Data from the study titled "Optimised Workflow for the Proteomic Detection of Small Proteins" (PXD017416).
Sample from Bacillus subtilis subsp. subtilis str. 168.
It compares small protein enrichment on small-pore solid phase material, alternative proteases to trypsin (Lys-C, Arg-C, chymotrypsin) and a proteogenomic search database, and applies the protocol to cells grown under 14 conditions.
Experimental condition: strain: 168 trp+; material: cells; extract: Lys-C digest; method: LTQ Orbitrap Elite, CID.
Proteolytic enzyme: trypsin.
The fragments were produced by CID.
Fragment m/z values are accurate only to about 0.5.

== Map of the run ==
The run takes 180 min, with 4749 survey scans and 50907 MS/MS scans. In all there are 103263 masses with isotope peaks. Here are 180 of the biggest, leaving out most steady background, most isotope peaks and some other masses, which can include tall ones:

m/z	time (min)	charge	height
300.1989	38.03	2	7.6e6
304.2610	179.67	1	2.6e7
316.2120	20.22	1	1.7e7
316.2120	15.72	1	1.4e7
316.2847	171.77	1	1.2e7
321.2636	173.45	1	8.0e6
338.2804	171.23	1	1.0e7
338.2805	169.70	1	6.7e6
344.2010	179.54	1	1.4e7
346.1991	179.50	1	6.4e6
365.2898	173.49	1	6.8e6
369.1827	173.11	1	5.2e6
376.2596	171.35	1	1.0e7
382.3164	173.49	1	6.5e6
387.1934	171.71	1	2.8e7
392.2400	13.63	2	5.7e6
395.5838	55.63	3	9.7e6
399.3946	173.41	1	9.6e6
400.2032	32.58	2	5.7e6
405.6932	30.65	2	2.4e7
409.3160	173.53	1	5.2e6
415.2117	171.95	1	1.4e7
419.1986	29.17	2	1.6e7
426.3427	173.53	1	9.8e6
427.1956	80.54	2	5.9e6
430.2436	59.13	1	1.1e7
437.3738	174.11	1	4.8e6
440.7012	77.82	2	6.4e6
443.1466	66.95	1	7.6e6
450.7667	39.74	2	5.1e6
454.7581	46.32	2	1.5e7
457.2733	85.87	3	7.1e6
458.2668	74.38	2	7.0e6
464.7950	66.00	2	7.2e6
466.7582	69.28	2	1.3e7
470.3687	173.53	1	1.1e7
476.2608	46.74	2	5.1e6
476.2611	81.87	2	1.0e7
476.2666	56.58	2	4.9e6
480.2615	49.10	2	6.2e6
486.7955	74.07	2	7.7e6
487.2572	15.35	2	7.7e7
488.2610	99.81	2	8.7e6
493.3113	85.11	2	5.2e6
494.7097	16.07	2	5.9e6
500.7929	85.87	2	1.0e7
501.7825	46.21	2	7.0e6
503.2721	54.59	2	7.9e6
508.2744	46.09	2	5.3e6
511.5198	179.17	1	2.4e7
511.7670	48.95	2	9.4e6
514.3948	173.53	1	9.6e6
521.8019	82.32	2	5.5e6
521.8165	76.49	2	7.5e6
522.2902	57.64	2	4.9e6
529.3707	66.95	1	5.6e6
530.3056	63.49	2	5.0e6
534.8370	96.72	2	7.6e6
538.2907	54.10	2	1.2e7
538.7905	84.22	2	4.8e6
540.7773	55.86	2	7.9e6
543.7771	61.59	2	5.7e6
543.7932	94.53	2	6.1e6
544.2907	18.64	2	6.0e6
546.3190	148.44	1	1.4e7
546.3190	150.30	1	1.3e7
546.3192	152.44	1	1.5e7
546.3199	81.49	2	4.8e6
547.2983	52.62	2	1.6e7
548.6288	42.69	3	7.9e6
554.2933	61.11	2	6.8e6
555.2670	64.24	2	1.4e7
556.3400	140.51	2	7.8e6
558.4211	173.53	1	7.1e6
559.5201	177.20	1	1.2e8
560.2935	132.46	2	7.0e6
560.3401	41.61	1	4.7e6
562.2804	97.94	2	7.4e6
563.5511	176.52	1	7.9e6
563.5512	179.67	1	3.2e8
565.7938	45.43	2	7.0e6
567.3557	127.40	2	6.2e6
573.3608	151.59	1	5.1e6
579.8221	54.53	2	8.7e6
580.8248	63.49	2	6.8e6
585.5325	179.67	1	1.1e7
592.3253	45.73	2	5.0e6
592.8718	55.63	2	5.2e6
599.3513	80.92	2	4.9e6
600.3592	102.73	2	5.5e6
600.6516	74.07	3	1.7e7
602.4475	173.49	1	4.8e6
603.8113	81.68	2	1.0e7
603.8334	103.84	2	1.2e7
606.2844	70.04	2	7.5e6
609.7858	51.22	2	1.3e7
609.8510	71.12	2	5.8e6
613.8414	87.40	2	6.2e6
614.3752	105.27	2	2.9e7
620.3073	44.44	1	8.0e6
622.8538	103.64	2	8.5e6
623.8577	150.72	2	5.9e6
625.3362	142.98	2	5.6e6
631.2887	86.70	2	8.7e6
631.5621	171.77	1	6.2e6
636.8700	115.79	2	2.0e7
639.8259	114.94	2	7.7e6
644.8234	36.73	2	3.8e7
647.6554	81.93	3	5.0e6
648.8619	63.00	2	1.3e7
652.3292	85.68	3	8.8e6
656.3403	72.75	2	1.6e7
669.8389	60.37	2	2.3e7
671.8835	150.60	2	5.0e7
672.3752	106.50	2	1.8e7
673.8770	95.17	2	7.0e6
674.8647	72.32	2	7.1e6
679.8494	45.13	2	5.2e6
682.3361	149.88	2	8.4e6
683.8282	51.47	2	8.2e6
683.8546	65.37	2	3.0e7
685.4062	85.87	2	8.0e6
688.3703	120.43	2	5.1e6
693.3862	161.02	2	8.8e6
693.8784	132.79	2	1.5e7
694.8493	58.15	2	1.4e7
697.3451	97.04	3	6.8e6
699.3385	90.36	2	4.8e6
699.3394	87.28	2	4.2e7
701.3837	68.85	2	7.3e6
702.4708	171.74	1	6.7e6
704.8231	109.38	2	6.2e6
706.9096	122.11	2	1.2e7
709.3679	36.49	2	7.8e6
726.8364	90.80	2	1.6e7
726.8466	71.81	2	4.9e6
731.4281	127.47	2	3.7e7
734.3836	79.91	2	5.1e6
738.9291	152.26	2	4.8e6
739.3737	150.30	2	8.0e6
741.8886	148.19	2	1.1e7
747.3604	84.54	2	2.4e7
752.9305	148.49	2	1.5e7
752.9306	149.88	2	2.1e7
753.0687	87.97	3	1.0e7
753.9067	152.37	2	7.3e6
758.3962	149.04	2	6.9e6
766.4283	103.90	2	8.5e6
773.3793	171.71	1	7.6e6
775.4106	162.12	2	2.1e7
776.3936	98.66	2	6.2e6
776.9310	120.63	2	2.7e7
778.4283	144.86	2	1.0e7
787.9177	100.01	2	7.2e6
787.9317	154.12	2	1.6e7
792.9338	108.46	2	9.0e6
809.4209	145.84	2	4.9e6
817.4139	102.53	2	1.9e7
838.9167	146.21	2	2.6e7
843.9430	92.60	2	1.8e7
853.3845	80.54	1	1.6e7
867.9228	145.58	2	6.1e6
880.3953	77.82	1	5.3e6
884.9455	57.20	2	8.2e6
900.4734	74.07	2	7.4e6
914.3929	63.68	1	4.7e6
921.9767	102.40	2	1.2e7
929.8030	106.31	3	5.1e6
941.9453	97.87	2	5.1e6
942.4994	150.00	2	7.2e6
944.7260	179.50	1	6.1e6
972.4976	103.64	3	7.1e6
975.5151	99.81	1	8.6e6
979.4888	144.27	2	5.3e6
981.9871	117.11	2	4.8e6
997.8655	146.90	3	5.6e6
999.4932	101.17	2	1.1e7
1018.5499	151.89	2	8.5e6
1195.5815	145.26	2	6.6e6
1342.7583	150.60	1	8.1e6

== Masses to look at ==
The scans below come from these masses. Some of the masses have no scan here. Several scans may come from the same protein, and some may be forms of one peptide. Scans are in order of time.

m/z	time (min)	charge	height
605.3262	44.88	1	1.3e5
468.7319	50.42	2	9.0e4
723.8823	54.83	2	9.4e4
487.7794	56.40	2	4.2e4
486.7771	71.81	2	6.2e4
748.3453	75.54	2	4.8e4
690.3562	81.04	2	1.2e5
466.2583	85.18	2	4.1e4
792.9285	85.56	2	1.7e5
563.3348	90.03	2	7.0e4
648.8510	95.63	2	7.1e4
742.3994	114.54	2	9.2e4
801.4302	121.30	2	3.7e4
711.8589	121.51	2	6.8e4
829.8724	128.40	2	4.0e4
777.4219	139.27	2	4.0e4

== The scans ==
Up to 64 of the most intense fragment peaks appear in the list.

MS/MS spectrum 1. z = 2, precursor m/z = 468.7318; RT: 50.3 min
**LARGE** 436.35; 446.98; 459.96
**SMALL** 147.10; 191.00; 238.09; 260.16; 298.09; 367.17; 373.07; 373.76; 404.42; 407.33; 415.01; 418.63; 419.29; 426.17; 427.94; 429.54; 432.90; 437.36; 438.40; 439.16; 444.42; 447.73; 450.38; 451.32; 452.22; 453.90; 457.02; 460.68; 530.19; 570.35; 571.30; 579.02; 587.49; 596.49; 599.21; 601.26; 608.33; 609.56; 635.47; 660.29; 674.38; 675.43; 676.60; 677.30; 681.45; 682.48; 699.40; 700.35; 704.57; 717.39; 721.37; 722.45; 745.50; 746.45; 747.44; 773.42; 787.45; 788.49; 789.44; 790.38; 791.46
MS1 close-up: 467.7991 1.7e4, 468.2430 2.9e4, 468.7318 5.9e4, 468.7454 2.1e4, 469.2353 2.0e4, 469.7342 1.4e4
Peptide: [+43.0058]-GHEYFLK
Conf.: good
Assignments:
y1 147.10
b2 238.09
y2 260.16
b3 367.17
y3 407.33
y6²⁺ 418.63
precursor-H2O²⁺ 459.96
precursor-NH3²⁺ 460.68
b4 530.19
y4 570.35
y4 iso1 571.30
b5 677.30
y5-H2O 681.45
y5 699.40
y5 iso1 700.35
b6 790.38
b6 iso1 791.46

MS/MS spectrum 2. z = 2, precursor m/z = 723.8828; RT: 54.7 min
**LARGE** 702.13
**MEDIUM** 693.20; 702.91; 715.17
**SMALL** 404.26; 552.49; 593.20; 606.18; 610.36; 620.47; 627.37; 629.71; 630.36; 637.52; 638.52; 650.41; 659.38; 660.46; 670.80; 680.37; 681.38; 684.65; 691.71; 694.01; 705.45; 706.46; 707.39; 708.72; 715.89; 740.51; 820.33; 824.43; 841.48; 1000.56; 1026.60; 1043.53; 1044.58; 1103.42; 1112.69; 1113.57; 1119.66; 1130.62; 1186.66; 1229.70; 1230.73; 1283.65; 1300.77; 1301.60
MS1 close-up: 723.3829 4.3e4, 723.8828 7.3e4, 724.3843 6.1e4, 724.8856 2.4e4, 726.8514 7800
Peptide: [+43.0058]-QRLGEITSDSVAK
Conf.: fair
Assignments:
y4 404.26
b5-NH3 610.36
b5 627.37
precursor-H2O²⁺ 715.17
y8 820.33
b7 841.48
b9-NH3 1026.60
b9 1043.53
b9 iso1 1044.58
b10 1130.62
b11 1229.70
b11 iso1 1230.73
b12 1300.77
b12 iso1 1301.60

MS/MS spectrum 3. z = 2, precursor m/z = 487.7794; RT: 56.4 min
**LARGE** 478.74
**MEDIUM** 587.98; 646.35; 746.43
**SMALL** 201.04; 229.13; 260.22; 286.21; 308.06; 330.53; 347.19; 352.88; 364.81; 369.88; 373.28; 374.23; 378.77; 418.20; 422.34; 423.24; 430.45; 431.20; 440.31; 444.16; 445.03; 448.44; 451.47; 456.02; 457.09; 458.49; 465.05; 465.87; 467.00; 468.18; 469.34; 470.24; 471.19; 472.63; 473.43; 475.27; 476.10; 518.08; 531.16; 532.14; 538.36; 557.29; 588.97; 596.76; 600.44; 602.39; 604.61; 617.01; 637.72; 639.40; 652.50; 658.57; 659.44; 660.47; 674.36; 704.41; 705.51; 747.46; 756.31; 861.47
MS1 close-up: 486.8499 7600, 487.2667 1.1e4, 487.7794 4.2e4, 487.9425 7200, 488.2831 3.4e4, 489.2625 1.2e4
Peptide: IDSGLAASLK
Conf.: firm
Assignments:
a2 201.04
b2 229.13
y2 260.22
y3 347.19
y4 418.20
precursor-H2O²⁺ 478.74
b6 557.29
y6 602.39
y7 659.44
y8 746.43
y8 iso1 747.46
y9 861.47

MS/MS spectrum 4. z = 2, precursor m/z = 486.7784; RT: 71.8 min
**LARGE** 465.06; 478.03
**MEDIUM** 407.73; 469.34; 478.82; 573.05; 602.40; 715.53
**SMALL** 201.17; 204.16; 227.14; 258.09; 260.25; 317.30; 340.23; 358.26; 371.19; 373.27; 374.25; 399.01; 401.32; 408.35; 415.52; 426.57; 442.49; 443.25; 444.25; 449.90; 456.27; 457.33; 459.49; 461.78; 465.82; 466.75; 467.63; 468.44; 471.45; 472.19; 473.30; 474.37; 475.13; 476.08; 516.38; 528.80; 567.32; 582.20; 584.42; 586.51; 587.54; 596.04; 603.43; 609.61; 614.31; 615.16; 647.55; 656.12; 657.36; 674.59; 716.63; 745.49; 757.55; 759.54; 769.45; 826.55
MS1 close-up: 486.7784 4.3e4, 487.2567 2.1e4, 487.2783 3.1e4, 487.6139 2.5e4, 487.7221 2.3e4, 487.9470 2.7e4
Peptide: [+43.0058]-DVLERIGK
Conf.: good
Assignments:
y2 204.16
b2 258.09
y3 317.30
b3 371.19
y7²⁺ 407.73
y4-NH3 456.27
y4-NH3 iso1 457.33
y4 473.30
precursor-H2O²⁺ 478.03
y5-H2O 584.42
y5 602.40
y5 iso1 603.43
y6 715.53
y6 iso1 716.63
b6 769.45
b7 826.55

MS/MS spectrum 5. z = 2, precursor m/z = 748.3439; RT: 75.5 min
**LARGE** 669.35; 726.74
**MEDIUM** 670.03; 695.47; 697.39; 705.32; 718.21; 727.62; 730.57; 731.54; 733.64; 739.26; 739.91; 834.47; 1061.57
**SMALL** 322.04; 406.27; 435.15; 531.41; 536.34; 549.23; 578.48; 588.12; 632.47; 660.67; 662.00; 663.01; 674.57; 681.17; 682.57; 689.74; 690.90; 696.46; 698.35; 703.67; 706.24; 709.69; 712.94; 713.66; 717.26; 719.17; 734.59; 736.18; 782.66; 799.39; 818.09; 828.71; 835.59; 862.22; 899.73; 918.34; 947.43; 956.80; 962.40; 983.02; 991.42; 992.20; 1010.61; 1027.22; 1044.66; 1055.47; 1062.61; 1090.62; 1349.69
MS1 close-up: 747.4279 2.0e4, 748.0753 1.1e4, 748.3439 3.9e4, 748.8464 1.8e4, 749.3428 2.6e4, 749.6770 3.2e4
Peptide: [+43.0058]-DYLNIHYQGSDK
Conf.: fair
Assignments:
b2 322.04
y4 406.27
b3 435.15
b4 549.23
y10²⁺ 588.12
y11²⁺ 669.35
y6 697.39
y6 iso1 698.35
precursor-H2O²⁺ 739.26
b6 799.39
y7 834.47
y7 iso1 835.59
y8 947.43
b7 962.40
y9 1061.57
b8 1090.62
b11 1349.69

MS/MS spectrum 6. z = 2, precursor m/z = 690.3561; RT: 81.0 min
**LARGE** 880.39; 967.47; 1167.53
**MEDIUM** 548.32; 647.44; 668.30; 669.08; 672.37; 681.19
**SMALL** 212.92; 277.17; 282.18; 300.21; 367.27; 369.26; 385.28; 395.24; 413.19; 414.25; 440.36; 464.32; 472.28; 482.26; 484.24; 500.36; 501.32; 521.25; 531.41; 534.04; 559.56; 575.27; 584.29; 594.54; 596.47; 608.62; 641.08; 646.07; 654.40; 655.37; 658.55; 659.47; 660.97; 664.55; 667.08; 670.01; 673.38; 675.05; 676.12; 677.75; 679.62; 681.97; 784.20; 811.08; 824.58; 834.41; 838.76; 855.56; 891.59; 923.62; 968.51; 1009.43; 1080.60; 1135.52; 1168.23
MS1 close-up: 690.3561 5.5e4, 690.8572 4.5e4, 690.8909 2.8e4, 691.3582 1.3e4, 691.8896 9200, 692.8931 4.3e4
Peptide: VISISPDFAESSK
Conf.: firm
Assignments:
b3-H2O 282.18
b3 300.21
a4 385.28
b4-H2O 395.24
b4 413.19
a5 472.28
b5-H2O 482.26
y9²⁺ 484.24
b5 500.36
b5 iso1 501.32
y5 521.25
y11-H2O²⁺ 575.27
y11²⁺ 584.29
y6 668.30
precursor-H2O²⁺ 681.19
y8 880.39
y9 967.47
y9 iso1 968.51
y10 1080.60
y11 1167.53

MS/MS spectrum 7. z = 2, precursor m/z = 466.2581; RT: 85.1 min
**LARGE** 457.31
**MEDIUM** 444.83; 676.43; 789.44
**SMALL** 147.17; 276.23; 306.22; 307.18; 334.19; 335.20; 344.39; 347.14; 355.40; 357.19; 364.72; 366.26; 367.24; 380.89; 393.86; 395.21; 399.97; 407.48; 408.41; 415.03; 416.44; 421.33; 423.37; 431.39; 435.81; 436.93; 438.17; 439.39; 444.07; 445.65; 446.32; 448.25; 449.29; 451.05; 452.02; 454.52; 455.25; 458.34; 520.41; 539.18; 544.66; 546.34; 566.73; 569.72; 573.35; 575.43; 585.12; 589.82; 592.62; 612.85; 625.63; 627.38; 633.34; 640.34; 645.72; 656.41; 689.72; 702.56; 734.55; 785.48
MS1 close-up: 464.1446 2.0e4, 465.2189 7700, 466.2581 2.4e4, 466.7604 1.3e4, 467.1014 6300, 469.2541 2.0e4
Peptide: [+43.0058]-VLTEVAEK
Conf.: good
Assignments:
y1 147.17
y2 276.23
b3 357.19
y4 446.32
precursor-H2O²⁺ 457.31
y5 575.43
b6 656.41
y6 676.43
b7 785.48
y7 789.44

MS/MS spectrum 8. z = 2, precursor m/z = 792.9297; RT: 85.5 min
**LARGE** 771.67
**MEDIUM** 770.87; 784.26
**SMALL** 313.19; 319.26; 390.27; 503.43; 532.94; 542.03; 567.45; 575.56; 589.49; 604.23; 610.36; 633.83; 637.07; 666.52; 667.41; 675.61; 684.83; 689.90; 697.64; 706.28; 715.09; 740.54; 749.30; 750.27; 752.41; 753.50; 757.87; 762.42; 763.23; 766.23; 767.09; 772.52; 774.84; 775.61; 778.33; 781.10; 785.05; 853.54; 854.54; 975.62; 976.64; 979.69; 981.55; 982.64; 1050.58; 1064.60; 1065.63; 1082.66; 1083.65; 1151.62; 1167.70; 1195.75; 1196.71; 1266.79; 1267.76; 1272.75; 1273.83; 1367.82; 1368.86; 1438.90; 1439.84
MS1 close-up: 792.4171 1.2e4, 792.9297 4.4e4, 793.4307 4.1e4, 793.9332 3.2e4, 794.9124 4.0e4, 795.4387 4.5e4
Peptide: [+43.0058]-LRPAEGWQTIATAK
Conf.: fair
Assignments:
b2 313.19
y3 319.26
y4 390.27
y5 503.43
b9-H2O²⁺ 532.94
b9²⁺ 542.03
b10-H2O²⁺ 589.49
b5 610.36
y12²⁺ 637.07
b6 667.41
y13²⁺ 715.09
precursor-H2O²⁺ 784.26
b7 853.54
b7 iso1 854.54
y9 975.62
y9 iso1 976.64
b8 981.55
b8 iso1 982.64
b9-H2O 1064.60
b9 1082.66
b9 iso1 1083.65
a10 1167.70
b10 1195.75
b10 iso1 1196.71
b11 1266.79
b11 iso1 1267.76
y12 1272.75
y12 iso1 1273.83
b12 1367.82
b12 iso1 1368.86
b13 1438.90
b13 iso1 1439.84

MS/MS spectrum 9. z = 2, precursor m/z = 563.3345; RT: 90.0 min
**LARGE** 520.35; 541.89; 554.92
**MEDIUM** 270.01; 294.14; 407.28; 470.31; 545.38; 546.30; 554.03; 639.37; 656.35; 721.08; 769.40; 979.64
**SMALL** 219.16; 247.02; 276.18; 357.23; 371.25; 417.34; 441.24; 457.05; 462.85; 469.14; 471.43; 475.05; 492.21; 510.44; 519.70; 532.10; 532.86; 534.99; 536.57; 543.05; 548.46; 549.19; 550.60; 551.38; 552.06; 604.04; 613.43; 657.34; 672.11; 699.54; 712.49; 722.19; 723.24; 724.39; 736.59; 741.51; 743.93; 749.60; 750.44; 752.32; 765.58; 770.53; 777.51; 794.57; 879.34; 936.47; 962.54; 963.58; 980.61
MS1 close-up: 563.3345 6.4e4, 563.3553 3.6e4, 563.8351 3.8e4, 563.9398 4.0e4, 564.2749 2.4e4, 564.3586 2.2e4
Peptide: [+43.0058]-VLERDLPIK
Conf.: good
Assignments:
y3 or a3 357.23
y6²⁺ 371.25
y4 470.31
y4 iso1 471.43
b5-NH3 639.37
b5 656.35
b5 iso1 657.34
b6-NH3 752.32
b6 769.40
b6 iso1 770.53
b8-NH3 962.54
b8-NH3 iso1 963.58
b8 979.64
b8 iso1 980.61

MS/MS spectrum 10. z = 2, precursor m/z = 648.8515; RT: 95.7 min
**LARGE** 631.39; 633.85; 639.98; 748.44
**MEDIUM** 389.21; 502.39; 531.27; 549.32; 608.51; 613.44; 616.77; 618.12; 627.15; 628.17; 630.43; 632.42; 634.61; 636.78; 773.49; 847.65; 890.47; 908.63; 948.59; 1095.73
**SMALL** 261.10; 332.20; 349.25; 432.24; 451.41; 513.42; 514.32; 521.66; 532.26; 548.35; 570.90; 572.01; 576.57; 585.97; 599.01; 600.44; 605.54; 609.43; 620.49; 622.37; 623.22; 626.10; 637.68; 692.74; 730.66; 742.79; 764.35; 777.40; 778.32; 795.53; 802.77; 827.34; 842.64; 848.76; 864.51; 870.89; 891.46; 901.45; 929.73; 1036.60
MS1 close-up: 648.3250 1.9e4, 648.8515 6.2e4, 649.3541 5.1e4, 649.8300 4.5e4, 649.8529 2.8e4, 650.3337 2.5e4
Peptide: SNFTVVFLGANK
Conf.: firm
Assignments:
y2 261.10
y3 or b3-NH3 332.20
b3 349.25
y4 389.21
b4-H2O 432.24
y5 502.39
b5-H2O 531.27
y10²⁺ 548.35
b5 549.32
y11²⁺ 605.54
b6-H2O 630.43
precursor-H2O²⁺ 639.98
y7-H2O 730.66
y7 748.44
b7-H2O 777.40
b7 795.53
y8 847.65
y8 iso1 848.76
b8-H2O 890.47
b8-H2O iso1 891.46
b8 908.63
y9 948.59
b10 1036.60
y10 1095.73

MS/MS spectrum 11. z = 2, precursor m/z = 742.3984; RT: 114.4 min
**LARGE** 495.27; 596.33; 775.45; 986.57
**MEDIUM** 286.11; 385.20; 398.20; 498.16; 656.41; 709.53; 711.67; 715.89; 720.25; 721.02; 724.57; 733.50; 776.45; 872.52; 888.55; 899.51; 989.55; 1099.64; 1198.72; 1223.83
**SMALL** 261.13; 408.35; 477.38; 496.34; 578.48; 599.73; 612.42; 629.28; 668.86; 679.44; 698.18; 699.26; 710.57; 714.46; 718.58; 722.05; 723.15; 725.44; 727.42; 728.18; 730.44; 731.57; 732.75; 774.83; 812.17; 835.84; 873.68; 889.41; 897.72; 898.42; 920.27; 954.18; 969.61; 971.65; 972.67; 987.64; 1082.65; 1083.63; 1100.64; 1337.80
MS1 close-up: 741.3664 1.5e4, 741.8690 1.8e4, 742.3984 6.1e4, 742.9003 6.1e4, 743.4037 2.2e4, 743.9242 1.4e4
Peptide: [+43.0058]-EIVLNYLTPHNK
Conf.: good
Assignments:
y2 261.13
b2 286.11
b3 385.20
y3 398.20
y4-H2O 477.38
y4 495.27
y4 iso1 496.34
y5 596.33
b5 612.42
y11²⁺ 656.41
y6 709.53
y6 iso1 710.57
precursor-H2O²⁺ 733.50
b6 775.45
b6 iso1 776.45
y7 872.52
y7 iso1 873.68
b7 888.55
b7 iso1 889.41
y8-NH3 969.61
b8-H2O 971.65
y8 986.57
y8 iso1 987.64
b8 989.55
y9-NH3 1082.65
y9 1099.64
y9 iso1 1100.64
y10 1198.72
b10 1223.83
b11 1337.80

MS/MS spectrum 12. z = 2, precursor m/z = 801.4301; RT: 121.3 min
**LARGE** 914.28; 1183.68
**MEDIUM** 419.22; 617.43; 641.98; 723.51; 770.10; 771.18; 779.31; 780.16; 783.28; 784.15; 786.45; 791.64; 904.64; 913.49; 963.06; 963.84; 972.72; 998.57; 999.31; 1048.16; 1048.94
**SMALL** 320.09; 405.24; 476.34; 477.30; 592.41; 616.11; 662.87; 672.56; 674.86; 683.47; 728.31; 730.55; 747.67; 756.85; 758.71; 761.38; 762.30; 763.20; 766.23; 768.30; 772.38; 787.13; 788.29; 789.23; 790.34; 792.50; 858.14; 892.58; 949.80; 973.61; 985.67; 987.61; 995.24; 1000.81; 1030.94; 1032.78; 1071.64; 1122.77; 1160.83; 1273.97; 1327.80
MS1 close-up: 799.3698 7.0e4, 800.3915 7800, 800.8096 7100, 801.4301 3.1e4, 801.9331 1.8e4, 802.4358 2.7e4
Peptide: [+43.0058]-LYVPVEQIDQVQK
Conf.: good
Assignments:
b2 320.09
b3 419.22
y10²⁺ 592.41
y5 617.43
y11²⁺ 641.98
y12²⁺ 723.51
y6 730.55
b8 985.67
y8 987.61
y10 1183.68
b11 1327.80

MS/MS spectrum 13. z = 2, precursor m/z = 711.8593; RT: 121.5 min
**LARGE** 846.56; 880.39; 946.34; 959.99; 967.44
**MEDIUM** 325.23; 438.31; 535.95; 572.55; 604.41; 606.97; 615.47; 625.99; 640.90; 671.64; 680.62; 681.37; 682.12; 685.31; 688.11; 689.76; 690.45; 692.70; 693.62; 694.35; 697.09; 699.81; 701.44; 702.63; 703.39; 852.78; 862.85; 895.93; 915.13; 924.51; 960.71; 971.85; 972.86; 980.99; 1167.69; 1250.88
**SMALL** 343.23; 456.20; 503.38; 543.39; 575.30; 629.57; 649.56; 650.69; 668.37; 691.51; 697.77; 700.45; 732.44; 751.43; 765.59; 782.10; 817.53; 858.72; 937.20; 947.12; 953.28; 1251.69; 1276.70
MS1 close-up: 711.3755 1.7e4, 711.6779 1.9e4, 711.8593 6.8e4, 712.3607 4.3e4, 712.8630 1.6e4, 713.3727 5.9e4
Against scan 6, the neutral mass is about 43.01 Da heavier. Shared peaks include scan 6's y6, y8, y9 and y11. Shifted by that mass: scan 6's b3 to 343.23, b4 to 456.20, b5 to 543.39.
Peptide: [+43.0058]-VISISPDFAESSK
Conf.: good
Assignments:
b3-H2O 325.23
b3 343.23
b4-H2O 438.31
b4 456.20
b5 543.39
y12²⁺ 640.90
y6 668.37
precursor-H2O²⁺ 702.63
y8 880.39
y9 967.44
y11 1167.69
b12 1276.70

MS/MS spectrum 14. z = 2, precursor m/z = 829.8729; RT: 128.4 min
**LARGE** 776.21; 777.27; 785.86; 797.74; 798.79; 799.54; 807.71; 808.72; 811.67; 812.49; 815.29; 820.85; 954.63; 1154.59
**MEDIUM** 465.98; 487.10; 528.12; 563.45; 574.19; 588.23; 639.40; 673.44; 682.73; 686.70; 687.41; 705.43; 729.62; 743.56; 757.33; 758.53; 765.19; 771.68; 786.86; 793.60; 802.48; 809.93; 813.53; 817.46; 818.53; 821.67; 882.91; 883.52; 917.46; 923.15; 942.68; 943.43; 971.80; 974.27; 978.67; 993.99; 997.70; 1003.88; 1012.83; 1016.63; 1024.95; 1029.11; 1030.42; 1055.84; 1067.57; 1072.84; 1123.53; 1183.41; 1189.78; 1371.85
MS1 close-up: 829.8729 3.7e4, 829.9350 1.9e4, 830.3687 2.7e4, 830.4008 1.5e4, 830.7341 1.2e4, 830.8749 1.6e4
Peptide: [+43.0058]-GMSWSIADEYESLK
Conf.: speculative
Assignments:
b5-H2O 574.19
y5 639.40
b6-H2O 687.41
b6 705.43
precursor-H2O²⁺ 820.85
y7 883.52
y8 954.63
y9 1067.57
y10 1154.59
b10 1183.41

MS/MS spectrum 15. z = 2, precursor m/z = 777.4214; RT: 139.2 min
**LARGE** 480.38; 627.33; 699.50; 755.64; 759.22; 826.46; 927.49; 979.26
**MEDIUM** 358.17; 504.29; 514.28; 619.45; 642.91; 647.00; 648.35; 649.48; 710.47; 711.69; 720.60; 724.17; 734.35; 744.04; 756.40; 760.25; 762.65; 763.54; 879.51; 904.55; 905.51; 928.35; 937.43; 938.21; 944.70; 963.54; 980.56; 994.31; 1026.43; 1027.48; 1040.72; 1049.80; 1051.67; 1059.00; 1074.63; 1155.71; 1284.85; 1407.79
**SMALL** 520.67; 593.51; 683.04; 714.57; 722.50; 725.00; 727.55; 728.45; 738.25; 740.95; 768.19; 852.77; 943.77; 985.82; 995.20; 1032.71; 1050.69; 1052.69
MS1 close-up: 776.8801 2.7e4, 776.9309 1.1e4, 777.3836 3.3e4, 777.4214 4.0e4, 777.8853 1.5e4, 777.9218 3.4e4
Peptide: [+43.0058]-IIEDITAQFPHVK
Conf.: fair
Assignments:
y4 480.38
b4 514.28
b5 or y5 627.33
y11²⁺ 642.91
y12²⁺ 699.50
b6-H2O 710.47
y6 755.64
y7 826.46
y8 927.49
y8 iso1 928.35
y9 1040.72
b9 1074.63
y10 1155.71
b12 1407.79

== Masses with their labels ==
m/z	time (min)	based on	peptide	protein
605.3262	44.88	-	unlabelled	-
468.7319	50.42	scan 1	[+43.0058]-GHEYFLK	narG
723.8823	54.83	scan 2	[+43.0058]-QRLGEITSDSVAK (uncertain)	narG, if the peptide is right
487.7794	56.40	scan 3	IDSGLAASLK	mfd
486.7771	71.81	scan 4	[+43.0058]-DVLERIGK	rlmCD
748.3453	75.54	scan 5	[+43.0058]-DYLNIHYQGSDK (uncertain)	mfd, if the peptide is right
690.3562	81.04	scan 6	VISISPDFAESSK	narG
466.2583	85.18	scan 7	[+43.0058]-VLTEVAEK	mfd
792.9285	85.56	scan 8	[+43.0058]-LRPAEGWQTIATAK (uncertain)	narG, if the peptide is right
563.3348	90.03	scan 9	[+43.0058]-VLERDLPIK	narG
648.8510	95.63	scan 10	SNFTVVFLGANK	mfd
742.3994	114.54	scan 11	[+43.0058]-EIVLNYLTPHNK	narG
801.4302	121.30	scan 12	[+43.0058]-LYVPVEQIDQVQK	mfd
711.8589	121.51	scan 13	[+43.0058]-VISISPDFAESSK	narG
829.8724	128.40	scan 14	[+43.0058]-GMSWSIADEYESLK (only a guess)	narG, if the peptide is right
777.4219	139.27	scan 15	[+43.0058]-IIEDITAQFPHVK (uncertain)	rlmCD, if the peptide is right

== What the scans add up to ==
- Scans 1, 6, 9, 11 and 13: 4 peptides of Nitrate reductase alpha chain (narG, P42175). These scans cover residues 282-294, 444-452, 718-724 and 1076-1087 of its 1228 residues. Scans 2, 8 and 14 may belong here too.
- Scans 3, 7, 10 and 12: 4 peptides of Transcription-repair-coupling factor (mfd, P37474). These scans cover residues 243-252, 406-417, 542-554 and 944-951 of its 1177 residues. Scan 5 may belong here too.